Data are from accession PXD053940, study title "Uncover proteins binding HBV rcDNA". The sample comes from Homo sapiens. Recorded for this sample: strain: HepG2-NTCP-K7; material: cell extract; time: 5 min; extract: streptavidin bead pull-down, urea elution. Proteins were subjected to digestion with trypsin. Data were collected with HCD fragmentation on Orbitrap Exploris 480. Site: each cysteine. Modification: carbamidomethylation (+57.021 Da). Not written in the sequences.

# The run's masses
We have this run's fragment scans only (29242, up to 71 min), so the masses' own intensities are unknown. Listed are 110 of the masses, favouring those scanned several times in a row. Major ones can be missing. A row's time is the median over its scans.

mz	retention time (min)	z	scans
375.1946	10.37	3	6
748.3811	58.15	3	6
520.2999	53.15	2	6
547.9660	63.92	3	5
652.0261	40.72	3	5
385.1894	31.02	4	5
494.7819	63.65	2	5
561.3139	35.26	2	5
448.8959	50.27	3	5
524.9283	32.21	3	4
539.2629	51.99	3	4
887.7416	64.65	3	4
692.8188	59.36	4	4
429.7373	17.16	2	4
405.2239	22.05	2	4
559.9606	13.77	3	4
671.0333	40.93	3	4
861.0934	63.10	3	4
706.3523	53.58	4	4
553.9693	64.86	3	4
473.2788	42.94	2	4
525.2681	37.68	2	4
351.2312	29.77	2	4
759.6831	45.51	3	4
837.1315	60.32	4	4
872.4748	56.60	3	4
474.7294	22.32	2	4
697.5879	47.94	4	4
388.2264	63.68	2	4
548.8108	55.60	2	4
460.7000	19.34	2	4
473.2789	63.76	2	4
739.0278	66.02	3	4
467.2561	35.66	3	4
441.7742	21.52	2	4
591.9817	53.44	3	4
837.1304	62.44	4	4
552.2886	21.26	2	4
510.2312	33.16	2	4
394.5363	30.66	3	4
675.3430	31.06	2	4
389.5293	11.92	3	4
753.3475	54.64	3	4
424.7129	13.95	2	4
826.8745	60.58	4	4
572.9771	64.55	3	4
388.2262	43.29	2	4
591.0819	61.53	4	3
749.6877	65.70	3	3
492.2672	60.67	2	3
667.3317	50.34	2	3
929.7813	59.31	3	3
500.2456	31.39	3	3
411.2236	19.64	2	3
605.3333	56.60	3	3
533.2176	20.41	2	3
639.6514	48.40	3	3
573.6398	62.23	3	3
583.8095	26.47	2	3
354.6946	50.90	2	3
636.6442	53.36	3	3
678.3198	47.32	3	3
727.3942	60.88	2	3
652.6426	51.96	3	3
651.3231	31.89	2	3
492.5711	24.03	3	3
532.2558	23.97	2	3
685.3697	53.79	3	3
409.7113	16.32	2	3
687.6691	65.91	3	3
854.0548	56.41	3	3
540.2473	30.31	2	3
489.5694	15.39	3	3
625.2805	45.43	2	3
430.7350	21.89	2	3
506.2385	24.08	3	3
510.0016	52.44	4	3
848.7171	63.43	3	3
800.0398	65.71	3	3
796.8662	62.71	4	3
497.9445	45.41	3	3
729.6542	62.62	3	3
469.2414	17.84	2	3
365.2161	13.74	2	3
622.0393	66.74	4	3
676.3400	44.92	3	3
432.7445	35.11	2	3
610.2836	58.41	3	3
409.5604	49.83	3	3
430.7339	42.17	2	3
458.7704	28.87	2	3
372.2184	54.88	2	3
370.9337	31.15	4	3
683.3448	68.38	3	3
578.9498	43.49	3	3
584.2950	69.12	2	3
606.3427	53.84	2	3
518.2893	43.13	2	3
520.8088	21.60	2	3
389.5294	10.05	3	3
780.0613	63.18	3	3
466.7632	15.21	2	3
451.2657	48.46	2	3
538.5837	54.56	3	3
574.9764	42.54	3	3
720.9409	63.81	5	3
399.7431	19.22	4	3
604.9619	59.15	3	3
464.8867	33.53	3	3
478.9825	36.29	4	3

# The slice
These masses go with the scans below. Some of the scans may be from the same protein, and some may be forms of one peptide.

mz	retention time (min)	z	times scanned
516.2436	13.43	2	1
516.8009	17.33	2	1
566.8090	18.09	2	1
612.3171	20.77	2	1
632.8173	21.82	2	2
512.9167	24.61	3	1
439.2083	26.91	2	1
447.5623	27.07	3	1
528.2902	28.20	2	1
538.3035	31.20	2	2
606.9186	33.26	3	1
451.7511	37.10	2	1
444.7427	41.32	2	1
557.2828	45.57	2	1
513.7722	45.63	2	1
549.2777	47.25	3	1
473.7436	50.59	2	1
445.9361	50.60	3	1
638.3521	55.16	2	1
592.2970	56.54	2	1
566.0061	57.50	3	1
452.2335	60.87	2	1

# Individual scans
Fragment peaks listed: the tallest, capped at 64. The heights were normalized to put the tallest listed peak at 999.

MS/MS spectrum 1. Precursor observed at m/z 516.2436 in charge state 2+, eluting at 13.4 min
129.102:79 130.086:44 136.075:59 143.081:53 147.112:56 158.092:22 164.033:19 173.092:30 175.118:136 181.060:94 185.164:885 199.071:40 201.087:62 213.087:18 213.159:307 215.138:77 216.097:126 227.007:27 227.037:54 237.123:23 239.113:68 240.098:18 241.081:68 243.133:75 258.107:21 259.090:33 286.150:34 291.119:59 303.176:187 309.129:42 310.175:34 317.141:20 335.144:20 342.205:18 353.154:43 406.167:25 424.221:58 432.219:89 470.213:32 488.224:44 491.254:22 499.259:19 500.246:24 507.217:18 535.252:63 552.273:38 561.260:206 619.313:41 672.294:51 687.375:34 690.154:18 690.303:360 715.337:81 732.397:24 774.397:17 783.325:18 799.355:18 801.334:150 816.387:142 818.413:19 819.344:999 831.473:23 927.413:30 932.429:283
Fragment assignments: 129.102 is y1-H2O; 130.086 is y1-NH3; 136.075 is imm. Y; 147.112 is y1; 199.071 is b2-NH3; 216.097 is b2; 310.175 is y2; 317.141 is b3; 424.221 is y3; 535.252 is y4-NH3; 552.273 is y4; 715.337 is y5; 799.355 is y6-NH3; 816.387 is y6; 927.413 is y7-NH3
Proposed peptide: SQTYQNYK - highly likely
Looks chimeric with: VLEEEEQR, 2+, precursor 516.26. Ions: 175.118 is y1; 213.159 is b2; 303.176 is y2; 432.219 is y3; 561.260 is y4; 690.303 is y5; 819.344 is y6; 932.429 is y7

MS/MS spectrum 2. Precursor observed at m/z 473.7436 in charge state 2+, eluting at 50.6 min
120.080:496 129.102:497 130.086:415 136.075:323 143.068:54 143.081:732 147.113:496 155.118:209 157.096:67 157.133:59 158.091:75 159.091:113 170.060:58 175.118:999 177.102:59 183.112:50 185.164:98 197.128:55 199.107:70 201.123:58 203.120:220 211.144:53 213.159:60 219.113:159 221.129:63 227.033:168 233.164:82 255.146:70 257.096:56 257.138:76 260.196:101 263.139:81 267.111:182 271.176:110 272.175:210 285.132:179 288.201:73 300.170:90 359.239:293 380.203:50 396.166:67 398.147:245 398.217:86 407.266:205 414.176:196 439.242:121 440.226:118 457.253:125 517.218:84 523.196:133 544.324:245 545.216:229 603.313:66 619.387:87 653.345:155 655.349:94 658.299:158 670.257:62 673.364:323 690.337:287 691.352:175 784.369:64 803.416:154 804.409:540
Fragment assignments: 120.080 is imm. F; 129.102 is y1-H2O; 130.086 is y1-NH3; 143.081 is b1; 147.113 is y1; 260.196 is y2; 396.166 is int EHF-H2O; 398.147 is int MEH; 398.217 is int HFI; 407.266 is y3; 414.176 is int EHF; 544.324 is y4; 545.216 is int MEHF; 655.349 is y5-H2O; 673.364 is y5; 804.409 is y6
Proposed peptide: [Carbamyl]-VMEHFIK - highly likely

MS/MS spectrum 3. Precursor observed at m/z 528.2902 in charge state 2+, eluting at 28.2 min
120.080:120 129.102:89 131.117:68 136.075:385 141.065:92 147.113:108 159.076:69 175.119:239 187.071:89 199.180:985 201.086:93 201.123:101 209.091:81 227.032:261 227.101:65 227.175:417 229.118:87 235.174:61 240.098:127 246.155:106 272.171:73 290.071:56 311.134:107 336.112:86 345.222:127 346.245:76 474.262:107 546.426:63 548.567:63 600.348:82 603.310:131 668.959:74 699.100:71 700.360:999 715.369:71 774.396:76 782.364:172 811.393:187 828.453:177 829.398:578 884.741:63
Fragment assignments: 175.119 is y1; 199.180 is a2; 201.123 is int EV-CO; 209.091 is int EP-H2O; 227.101 is int EP; 227.175 is b2; 229.118 is int EV; 246.155 is y2; 345.222 is y3; 474.262 is y4; 603.310 is y5; 700.360 is y6; 811.393 is y7-H2O; 829.398 is y7
Proposed peptide: LIEPEEVAR - almost certain

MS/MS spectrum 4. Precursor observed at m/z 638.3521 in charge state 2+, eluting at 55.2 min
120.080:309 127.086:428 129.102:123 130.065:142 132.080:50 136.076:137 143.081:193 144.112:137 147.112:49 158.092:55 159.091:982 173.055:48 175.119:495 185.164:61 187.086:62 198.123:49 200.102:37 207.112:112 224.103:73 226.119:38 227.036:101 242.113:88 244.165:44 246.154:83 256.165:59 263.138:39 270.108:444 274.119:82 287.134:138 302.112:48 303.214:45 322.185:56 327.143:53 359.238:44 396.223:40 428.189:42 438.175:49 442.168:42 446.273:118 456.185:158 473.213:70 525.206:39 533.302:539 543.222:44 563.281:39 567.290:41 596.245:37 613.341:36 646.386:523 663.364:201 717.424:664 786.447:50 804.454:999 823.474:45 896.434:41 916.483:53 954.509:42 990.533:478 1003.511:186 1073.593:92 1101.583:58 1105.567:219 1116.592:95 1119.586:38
Fragment assignments: 120.080 is imm. F; 143.081 is b1; 158.092 is y1-NH3; 175.119 is y1; 256.165 is b2; 322.185 is y2; 613.341 is b5; 663.364 is y5; 823.474 is b7; 916.483 is y7-NH3; 954.509 is b8; 1003.511 is y8-NH3; 1073.593 is a9; 1101.583 is b9; 1116.592 is y9-NH3
Proposed peptide: [Carbamyl]-VLSNRPIMFR - highly likely

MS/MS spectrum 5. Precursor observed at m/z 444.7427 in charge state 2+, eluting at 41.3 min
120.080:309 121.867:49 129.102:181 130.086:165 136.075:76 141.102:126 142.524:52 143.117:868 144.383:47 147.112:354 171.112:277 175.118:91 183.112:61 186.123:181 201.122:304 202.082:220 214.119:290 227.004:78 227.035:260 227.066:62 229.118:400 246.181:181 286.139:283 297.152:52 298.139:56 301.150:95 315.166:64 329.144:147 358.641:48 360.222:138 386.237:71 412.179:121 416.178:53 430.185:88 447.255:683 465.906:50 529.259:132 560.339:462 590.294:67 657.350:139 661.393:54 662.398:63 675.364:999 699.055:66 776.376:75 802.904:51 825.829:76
Fragment assignments: 129.102 is y1-H2O; 130.086 is y1-NH3; 147.112 is y1; 183.112 is int IS-H2O; 186.123 is a2; 201.122 is int IS; 202.082 is int SN; 214.119 is b2; 229.118 is int LD; 246.181 is y2; 301.150 is a3; 315.166 is int ISN; 329.144 is b3; 360.222 is y3; 447.255 is y4; 529.259 is b5; 560.339 is y5; 657.350 is y6-H2O; 675.364 is y6
Proposed peptide: [Carbamyl]-GLDISNVK - highly likely

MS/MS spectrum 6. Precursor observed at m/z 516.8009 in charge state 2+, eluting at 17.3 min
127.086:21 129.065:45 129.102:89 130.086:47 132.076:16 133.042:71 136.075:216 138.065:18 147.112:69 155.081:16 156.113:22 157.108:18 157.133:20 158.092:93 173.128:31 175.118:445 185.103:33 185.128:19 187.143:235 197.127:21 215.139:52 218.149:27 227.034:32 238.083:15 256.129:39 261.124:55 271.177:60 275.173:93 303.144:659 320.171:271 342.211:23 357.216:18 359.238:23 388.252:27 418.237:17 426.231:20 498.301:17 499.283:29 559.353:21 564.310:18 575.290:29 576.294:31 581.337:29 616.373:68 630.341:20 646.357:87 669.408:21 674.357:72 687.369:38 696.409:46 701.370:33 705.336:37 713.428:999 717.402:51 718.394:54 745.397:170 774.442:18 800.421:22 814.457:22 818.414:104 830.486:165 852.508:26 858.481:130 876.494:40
Fragment assignments: 127.086 is int PG-CO; 136.075 is imm. Y; 155.081 is int PG; 157.108 is y1-H2O; 157.133 is int AL-CO; 158.092 is y1-NH3; 175.118 is y1; 185.128 is int AL; 256.129 is int PGT; 271.177 is y2-NH3; 303.144 is b2-NH3; 320.171 is b2; 342.211 is y3-NH3; 357.216 is y7 2+; 359.238 is y3; 426.231 is int PGTVA; 559.353 is y5; 575.290 is b5; 616.373 is y6; 674.357 is b6; 696.409 is y7-NH3; 713.428 is y7; 717.402 is a7; 745.397 is b7; 830.486 is a8; 852.508 is y8-NH3; 858.481 is b8
Proposed peptide: YRPGTVALR - almost certain

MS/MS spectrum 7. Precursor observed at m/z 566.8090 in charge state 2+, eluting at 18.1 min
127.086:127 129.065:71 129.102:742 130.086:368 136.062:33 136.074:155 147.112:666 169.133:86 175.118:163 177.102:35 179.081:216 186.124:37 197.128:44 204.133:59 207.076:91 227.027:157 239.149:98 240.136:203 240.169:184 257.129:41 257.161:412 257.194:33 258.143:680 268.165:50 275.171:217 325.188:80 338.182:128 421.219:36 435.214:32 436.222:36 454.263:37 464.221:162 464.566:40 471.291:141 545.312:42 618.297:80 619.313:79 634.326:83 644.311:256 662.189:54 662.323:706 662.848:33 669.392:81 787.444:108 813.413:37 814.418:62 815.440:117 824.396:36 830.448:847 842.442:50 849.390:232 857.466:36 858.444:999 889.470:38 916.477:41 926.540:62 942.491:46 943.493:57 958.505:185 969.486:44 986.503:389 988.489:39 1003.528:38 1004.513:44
Fragment assignments: 129.102 is y1-H2O; 130.086 is y1-NH3; 136.074 is imm. Y; 147.112 is y1; 169.133 is int PV-CO; 179.081 is a1; 197.128 is int PV; 207.076 is b1; 257.161 is y2-H2O; 258.143 is y2-NH3; 275.171 is y2; 325.188 is int PVQ; 454.263 is y4-NH3; 464.221 is b3; 471.291 is y4; 634.326 is a5; 644.311 is b5-H2O; 662.323 is b5; 669.392 is y6; 830.448 is a7; 858.444 is b7; 926.540 is y8; 958.505 is a8; 986.503 is b8
Proposed peptide: [Carbamyl]-YTRPTPVQK - highly likely

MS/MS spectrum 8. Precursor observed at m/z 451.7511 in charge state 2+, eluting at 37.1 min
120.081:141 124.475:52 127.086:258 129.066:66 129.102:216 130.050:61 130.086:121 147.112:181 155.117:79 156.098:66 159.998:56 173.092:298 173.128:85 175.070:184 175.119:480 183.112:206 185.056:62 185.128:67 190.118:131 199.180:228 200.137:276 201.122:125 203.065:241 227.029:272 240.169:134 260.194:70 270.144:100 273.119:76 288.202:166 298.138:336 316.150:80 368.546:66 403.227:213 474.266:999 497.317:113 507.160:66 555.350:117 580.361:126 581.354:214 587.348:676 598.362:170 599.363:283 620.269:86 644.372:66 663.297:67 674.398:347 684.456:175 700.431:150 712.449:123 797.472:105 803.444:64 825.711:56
Fragment assignments: 175.070 is a2; 175.119 is y1; 185.056 is b2-H2O; 203.065 is b2; 273.119 is y2-NH3; 298.138 is b3-H2O; 316.150 is b3; 403.227 is y3; 474.266 is y4; 587.348 is y5; 700.431 is y6
Proposed peptide: DSLIAIDR - almost certain

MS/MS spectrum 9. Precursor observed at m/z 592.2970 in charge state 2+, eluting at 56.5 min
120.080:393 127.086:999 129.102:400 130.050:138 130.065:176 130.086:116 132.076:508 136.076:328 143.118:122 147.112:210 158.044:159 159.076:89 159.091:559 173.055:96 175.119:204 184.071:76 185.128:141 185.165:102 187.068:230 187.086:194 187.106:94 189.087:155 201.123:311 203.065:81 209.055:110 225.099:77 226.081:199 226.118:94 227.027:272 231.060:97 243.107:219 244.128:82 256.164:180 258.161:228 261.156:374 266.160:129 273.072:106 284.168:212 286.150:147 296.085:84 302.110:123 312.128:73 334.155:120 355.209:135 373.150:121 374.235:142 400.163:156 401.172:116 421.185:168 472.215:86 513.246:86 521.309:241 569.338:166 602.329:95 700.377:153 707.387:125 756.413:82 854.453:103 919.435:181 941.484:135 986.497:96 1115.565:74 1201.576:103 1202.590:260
Fragment assignments: 120.080 is imm. F; 129.102 is y1-H2O; 130.086 is y1-NH3; 147.112 is y1; 159.091 is imm. W; 225.099 is b2-H2O; 226.081 is b2-NH3; 243.107 is b2; 244.128 is y2-NH3; 261.156 is y2; 312.128 is b3-H2O; 374.235 is y3; 421.185 is int SFW; 521.309 is y4; 707.387 is y5; 854.453 is y6; 941.484 is y7
Proposed peptide: NQSFWFINK - almost certain

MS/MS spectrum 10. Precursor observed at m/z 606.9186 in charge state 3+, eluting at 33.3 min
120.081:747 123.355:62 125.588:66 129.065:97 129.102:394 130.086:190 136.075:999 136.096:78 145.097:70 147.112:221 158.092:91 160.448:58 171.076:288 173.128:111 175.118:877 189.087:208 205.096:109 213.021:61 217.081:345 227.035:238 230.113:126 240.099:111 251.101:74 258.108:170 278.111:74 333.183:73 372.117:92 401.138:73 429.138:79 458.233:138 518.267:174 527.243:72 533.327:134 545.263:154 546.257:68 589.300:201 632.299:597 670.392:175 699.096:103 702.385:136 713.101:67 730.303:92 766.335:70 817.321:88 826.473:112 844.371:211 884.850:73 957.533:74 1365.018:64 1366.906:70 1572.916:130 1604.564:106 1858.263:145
Fragment assignments: none
Proposed peptide: unassigned

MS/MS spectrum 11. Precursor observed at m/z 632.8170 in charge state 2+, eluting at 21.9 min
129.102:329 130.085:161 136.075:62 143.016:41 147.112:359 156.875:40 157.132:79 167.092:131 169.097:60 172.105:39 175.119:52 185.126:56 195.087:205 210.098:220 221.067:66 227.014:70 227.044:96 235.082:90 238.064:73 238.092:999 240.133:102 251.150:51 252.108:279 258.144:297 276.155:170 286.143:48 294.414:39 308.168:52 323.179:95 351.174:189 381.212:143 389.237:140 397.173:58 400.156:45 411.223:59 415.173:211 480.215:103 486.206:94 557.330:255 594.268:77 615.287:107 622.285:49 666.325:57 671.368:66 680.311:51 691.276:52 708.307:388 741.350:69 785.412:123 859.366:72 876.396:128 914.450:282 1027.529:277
Fragment assignments: 129.102 is y1-H2O; 130.085 is y1-NH3; 147.112 is y1; 157.132 is int AL-CO; 169.097 is int PA; 185.126 is int AL; 210.098 is a2; 238.092 is b2; 251.150 is int HL; 258.144 is y2-H2O; 276.155 is y2; 323.179 is a3; 351.174 is b3; 389.237 is y3; 411.223 is int PALE; 480.215 is b4; 557.330 is y5; 594.268 is b5; 671.368 is y6; 680.311 is a6; 691.276 is b6-NH3; 708.307 is b6; 785.412 is y7; 859.366 is b8-NH3; 876.396 is b8; 914.450 is y8; 1027.529 is y9
Proposed peptide: [Carbamyl]-GHLENNPALEK - highly likely

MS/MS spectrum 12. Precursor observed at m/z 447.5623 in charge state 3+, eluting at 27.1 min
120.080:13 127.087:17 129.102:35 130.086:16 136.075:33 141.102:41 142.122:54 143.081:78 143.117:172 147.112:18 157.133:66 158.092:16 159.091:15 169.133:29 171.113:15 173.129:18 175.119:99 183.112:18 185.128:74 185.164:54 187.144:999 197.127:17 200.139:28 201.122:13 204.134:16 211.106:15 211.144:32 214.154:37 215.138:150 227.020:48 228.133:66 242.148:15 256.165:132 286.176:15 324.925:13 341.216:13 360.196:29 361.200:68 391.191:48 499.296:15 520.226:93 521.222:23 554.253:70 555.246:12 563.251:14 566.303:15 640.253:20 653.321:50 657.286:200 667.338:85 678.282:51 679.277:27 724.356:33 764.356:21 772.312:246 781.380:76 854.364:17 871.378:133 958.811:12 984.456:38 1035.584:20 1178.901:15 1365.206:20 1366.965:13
Fragment assignments: 143.081 is int AA; 157.133 is int LA-CO; 158.092 is y1-NH3; 175.119 is y1; 185.128 is int LA; 187.144 is a2; 197.127 is b2-H2O; 215.138 is b2; 256.165 is int LAA; 286.176 is b3; 360.196 is y3; 520.226 is y4; 640.253 is y5-NH3; 657.286 is y5; 772.312 is y6; 854.364 is y7-NH3; 871.378 is y7; 984.456 is y8
Proposed peptide: TLAALVDHCQGR - almost certain

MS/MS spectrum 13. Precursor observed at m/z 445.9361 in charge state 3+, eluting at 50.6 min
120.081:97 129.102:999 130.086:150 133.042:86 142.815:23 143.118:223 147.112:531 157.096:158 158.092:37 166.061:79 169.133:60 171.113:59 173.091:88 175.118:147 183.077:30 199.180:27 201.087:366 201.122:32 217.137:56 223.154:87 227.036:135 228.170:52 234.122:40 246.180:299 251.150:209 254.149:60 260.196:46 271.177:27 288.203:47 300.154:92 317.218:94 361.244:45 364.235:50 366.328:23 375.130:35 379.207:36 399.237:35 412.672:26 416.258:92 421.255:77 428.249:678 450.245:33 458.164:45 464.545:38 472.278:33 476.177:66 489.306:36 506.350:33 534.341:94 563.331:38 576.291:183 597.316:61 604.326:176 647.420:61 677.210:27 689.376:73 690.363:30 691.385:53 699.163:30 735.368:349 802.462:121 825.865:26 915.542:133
Fragment assignments: 133.042 is imm. C(cam); 143.118 is a2; 158.092 is y1-NH3; 171.113 is b2; 175.118 is y1; 271.177 is y2-NH3; 288.203 is y2; 399.237 is y3-NH3; 416.258 is y3; 421.255 is b4; 534.341 is b5; 576.291 is y4; 647.420 is b6; 689.376 is y5; 802.462 is y6; 915.542 is y7
Proposed peptide: AVIHLLLCQLR - almost certain

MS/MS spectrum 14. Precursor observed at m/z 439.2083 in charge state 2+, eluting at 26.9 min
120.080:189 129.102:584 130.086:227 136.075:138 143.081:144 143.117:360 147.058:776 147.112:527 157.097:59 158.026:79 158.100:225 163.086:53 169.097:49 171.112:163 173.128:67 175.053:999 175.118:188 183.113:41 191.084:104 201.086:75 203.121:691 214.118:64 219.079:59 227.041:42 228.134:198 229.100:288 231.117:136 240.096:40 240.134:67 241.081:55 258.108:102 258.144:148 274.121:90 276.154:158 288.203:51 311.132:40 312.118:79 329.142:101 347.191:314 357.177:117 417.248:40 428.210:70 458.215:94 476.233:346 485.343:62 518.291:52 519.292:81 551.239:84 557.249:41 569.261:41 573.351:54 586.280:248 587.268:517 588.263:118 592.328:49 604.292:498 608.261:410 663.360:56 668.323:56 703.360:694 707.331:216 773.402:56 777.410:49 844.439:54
Fragment assignments: 129.102 is y1-H2O; 130.086 is y1-NH3; 147.058 is a1; 147.112 is y1; 175.053 is b1; 201.086 is int EA; 228.134 is int VQ; 240.096 is int QE-H2O; 258.108 is int QE; 258.144 is y2-H2O; 274.121 is b2; 276.154 is y2; 311.132 is int QEA-H2O; 329.142 is int QEA; 347.191 is y3; 357.177 is int VQE; 428.210 is int VQEA; 476.233 is y4; 586.280 is y5-H2O; 587.268 is y5-NH3; 604.292 is y5; 703.360 is y6
Proposed peptide: [Carbamyl]-MVQEAEK - highly likely

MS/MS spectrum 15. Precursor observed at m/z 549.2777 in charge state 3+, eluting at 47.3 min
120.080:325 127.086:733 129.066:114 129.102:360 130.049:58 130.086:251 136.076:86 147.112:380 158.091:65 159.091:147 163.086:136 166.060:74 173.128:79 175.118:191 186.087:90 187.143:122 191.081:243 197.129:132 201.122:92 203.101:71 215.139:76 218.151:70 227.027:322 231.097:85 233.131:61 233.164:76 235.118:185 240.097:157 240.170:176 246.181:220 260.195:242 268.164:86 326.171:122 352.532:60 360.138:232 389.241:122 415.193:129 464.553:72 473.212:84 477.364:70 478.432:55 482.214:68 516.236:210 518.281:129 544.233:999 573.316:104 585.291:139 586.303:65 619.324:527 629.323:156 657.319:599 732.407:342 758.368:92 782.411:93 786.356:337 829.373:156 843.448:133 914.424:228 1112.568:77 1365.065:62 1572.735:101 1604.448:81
Fragment assignments: 129.102 is y1-H2O; 130.086 is y1-NH3; 147.112 is y1; 260.195 is y2; 360.138 is int TEE; 389.241 is y3; 415.193 is b3; 516.236 is a4; 518.281 is y4; 544.233 is b4; 619.324 is y5; 629.323 is a5; 657.319 is b5; 732.407 is y6; 758.368 is a6; 786.356 is b6; 843.448 is y7-NH3; 914.424 is b7
Proposed peptide: REEEIEQLTEELK - highly likely

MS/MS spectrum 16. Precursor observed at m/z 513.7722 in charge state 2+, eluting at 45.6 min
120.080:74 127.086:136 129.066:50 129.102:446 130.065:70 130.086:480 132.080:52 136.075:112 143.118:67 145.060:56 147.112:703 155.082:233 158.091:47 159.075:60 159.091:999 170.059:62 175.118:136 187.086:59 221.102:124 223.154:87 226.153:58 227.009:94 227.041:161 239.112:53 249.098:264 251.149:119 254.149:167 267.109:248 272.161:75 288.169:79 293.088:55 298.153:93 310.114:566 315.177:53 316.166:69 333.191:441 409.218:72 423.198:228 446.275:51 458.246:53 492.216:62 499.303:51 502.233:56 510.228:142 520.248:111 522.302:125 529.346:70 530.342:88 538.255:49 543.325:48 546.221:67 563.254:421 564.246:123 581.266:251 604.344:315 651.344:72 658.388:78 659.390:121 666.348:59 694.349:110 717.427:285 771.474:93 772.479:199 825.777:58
Fragment assignments: 129.102 is y1-H2O; 130.086 is y1-NH3; 145.060 is a1; 147.112 is y1; 159.075 is int SA; 159.091 is imm. W; 223.154 is int HL-CO; 251.149 is int HL; 254.149 is int LSA-H2O; 272.161 is int LSA; 310.114 is b2; 316.166 is y2-NH3; 333.191 is y2; 409.218 is int HLSA; 423.198 is b3; 446.275 is y3; 492.216 is b4-H2O; 499.303 is y4-H2O; 510.228 is b4; 563.254 is b5-H2O; 581.266 is b5; 604.344 is y5; 694.349 is b6; 717.427 is y6
Proposed peptide: [Carbamyl]-EHLSALWK - highly likely

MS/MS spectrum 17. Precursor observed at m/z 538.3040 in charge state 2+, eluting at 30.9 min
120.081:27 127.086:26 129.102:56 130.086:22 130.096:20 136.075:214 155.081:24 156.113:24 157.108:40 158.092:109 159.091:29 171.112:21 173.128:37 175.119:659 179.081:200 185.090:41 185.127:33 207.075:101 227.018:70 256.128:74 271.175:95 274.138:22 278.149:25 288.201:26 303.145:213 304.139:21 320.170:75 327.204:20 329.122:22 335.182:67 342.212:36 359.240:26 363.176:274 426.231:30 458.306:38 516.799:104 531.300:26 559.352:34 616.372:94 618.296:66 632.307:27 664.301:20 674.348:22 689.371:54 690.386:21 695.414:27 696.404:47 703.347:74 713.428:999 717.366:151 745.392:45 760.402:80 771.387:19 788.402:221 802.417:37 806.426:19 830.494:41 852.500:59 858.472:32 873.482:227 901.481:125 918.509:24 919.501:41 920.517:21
Compared with scan 6, the neutral mass is about 43.01 Da heavier. Recurring here: scan 6's y1, y3, y5, y6 and y7. Moved by the same mass: scan 6's b2 to 363.176, b5 to 618.296, b6 to 717.366, b7 to 788.402, b8 to 901.481.
Fragment assignments: 127.086 is int PG-CO; 136.075 is imm. Y; 155.081 is int PG; 157.108 is y1-H2O; 158.092 is y1-NH3; 171.112 is int VA; 175.119 is y1; 179.081 is a1; 185.127 is int AL; 207.075 is b1; 256.128 is int PGT; 271.175 is y2-NH3; 288.201 is y2; 335.182 is a2; 342.212 is y3-NH3; 359.240 is y3; 363.176 is b2; 426.231 is int PGTVA; 458.306 is y4; 559.352 is y5; 616.372 is y6; 618.296 is b5; 689.371 is a6; 695.414 is y7-H2O; 696.404 is y7-NH3; 713.428 is y7; 717.366 is b6; 760.402 is a7; 771.387 is b7-NH3; 788.402 is b7; 852.500 is y8-NH3; 901.481 is b8
Proposed peptide: [Carbamyl]-YRPGTVALR - highly likely

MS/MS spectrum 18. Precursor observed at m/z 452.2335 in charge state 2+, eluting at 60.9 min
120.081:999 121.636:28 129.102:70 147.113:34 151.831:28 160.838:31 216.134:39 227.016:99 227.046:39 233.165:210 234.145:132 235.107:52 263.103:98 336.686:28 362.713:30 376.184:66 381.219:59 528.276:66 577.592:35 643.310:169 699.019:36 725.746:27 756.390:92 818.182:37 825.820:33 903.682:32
Fragment assignments: 120.081 is imm. F; 129.102 is y1-H2O; 147.113 is y1; 216.134 is y2-H2O; 233.165 is a2; 234.145 is y2; 235.107 is int FS; 263.103 is int DF; 376.184 is b3; 381.219 is y3; 528.276 is y4; 643.310 is y5; 756.390 is y6
Proposed peptide: FLDFFSK - almost certain

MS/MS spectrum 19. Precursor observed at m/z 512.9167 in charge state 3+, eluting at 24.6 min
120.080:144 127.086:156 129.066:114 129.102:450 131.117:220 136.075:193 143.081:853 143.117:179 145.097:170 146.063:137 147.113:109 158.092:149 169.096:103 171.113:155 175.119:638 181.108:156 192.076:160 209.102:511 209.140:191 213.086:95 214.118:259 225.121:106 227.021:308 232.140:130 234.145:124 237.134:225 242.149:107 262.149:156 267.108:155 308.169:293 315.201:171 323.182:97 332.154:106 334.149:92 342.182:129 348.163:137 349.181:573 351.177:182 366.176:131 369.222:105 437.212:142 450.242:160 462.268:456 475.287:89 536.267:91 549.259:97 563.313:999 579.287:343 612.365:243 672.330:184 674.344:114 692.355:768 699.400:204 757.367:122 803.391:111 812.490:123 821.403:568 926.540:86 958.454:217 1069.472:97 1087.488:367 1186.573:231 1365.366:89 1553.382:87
Fragment assignments: 143.081 is b1; 158.092 is y1-NH3; 175.119 is y1; 181.108 is int AH-CO; 209.102 is int AH; 209.140 is int HV-CO; 214.118 is b2; 237.134 is int HV; 262.149 is y2; 267.108 is int EH; 308.169 is int AHV; 323.182 is a3; 332.154 is y3-NH3; 348.163 is int HVE-H2O; 349.181 is y3; 351.177 is b3; 366.176 is int HVE; 437.212 is int AHVE; 450.242 is b4; 462.268 is y4; 563.313 is y5; 579.287 is b5; 674.344 is y6-H2O; 692.355 is y6; 803.391 is y7-H2O; 821.403 is y7; 958.454 is y8; 1069.472 is y9-H2O; 1087.488 is y9; 1186.573 is y10
Proposed peptide: [Carbamyl]-VAHVEHEETLSSR - highly likely

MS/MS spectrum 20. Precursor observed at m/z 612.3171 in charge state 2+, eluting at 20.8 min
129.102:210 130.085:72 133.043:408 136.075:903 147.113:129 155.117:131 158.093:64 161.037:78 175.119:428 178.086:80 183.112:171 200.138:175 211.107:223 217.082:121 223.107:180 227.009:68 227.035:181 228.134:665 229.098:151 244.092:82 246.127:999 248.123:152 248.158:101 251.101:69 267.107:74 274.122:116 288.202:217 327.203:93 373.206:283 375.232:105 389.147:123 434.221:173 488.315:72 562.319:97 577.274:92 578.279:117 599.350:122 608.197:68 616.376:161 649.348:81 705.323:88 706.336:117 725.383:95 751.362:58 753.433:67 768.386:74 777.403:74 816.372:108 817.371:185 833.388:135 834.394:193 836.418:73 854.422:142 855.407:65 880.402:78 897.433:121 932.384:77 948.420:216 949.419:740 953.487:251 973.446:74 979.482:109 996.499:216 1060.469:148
Fragment assignments: 129.102 is y1-H2O; 130.085 is y1-NH3; 136.075 is imm. Y; 147.113 is y1; 200.138 is a2; 211.107 is b2-NH3; 228.134 is b2; 248.158 is y2; 327.203 is b3; 434.221 is y4; 751.362 is y6-NH3; 768.386 is y6; 880.402 is y7-NH3; 897.433 is y7; 979.482 is y8-NH3; 996.499 is y8
Proposed peptide: VQVEYK[Carbamyl]GETK - more likely than not

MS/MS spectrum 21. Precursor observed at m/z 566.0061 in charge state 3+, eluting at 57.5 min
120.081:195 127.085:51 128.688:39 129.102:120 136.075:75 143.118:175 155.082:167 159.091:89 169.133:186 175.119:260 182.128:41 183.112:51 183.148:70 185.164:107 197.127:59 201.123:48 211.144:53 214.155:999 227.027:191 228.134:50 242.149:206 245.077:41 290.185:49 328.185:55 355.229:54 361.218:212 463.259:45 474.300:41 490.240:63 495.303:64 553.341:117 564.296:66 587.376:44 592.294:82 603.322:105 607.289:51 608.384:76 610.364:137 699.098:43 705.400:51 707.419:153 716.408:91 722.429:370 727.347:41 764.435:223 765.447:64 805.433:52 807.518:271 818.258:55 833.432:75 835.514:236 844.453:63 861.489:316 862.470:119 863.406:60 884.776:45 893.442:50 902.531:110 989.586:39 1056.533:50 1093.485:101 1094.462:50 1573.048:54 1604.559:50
Fragment assignments: 175.119 is y1; 495.303 is b4; 553.341 is y5; 608.384 is b5; 610.364 is y6; 705.400 is b6-NH3; 707.419 is y7; 722.429 is b6; 764.435 is y8; 807.518 is a7; 835.514 is b7; 844.453 is y9-NH3; 861.489 is y9; 989.586 is b9
Proposed peptide: [Carbamyl]-VRPVLNLPGPGPALPR - more likely than not

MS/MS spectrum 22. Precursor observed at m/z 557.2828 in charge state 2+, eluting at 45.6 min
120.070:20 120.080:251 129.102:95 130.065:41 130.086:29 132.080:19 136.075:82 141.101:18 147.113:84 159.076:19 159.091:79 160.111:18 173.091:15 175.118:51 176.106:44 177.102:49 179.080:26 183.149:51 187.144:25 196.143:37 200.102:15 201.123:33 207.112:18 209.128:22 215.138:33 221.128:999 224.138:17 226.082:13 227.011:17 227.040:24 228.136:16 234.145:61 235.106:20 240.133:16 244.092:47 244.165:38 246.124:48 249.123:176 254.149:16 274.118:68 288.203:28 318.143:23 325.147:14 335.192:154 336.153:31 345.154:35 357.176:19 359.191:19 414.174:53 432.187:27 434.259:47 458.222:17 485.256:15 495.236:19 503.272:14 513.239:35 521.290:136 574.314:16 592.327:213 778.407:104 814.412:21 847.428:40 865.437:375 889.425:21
Fragment assignments: 120.080 is imm. F; 129.102 is y1-H2O; 130.086 is y1-NH3; 147.113 is y1; 159.076 is int AS; 159.091 is imm. W; 201.123 is int VT; 207.112 is int FS-CO; 221.128 is a2; 234.145 is y2; 235.106 is int FS; 246.124 is int SW-CO; 249.123 is b2; 274.118 is int SW; 318.143 is b3-H2O; 335.192 is y3; 336.153 is b3; 345.154 is int SWA; 359.191 is int ASVT; 432.187 is int SWAS; 434.259 is y4; 521.290 is y5; 574.314 is y6-H2O; 592.327 is y6; 778.407 is y7; 847.428 is y8-H2O; 865.437 is y8
Proposed peptide: TFSWASVTSK - almost certain

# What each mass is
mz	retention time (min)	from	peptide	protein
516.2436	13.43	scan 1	SQTYQNYK	SPTBN1 (or a close relative)
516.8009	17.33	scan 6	YRPGTVALR	H3-3A (or a close relative)
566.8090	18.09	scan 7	[Carbamyl]-YTRPTPVQK	DDX3X (or a close relative)
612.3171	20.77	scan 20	VQVEYK[Carbamyl]GETK (uncertain)	HSPA8 (or a close relative), if the peptide is right
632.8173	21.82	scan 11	[Carbamyl]-GHLENNPALEK	RPLP0 (or a close relative)
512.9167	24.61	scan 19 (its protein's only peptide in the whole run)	[Carbamyl]-VAHVEHEETLSSR	GPC3 (rests on one peptide)
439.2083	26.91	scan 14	[Carbamyl]-MVQEAEK	HSPA8 (or a close relative)
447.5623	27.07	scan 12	TLAALVDHCQGR	TUBGCP3
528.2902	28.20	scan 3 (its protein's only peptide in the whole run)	LIEPEEVAR	ETV4 (or a close relative) (rests on one peptide)
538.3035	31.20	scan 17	[Carbamyl]-YRPGTVALR	H3-3A (or a close relative)
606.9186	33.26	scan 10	no label	-
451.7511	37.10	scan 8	DSLIAIDR	POLR1A
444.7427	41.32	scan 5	[Carbamyl]-GLDISNVK	DDX3X
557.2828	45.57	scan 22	TFSWASVTSK	G3BP1
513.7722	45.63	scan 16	[Carbamyl]-EHLSALWK	POLR1A
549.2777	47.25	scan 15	REEEIEQLTEELK	SMC5
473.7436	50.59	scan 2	[Carbamyl]-VMEHFIK	HSPA5
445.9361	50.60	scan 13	AVIHLLLCQLR	POLR1A
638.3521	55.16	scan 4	[Carbamyl]-VLSNRPIMFR	G3BP1
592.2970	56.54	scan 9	NQSFWFINK	SMC5
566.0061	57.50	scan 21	[Carbamyl]-VRPVLNLPGPGPALPR (uncertain)	MISP3, if the peptide is right
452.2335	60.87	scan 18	FLDFFSK	ATM

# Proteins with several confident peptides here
- Scans 4 and 22: 2 peptides of Ras GTPase-activating protein-binding protein 1 (G3BP1, Q13283). These scans cover residues 248-257 and 394-403 of its 466 residues.
- Scans 5 and 7: 2 peptides of ATP-dependent RNA helicase DDX3X (DDX3X, O00571). These scans cover residues 200-208 and 504-511 of its 662 residues. 1 of the peptides could also come from a close relative.
- Scans 8, 13 and 16: 3 peptides of DNA-directed RNA polymerase I subunit RPA1 (POLR1A, O95602). These scans cover residues 115-125, 263-270 and 365-372 of its 1720 residues.
- Scans 9 and 15: 2 peptides of Structural maintenance of chromosomes protein 5 (SMC5, Q8IY18). These scans cover residues 145-153 and 896-908 of its 1101 residues.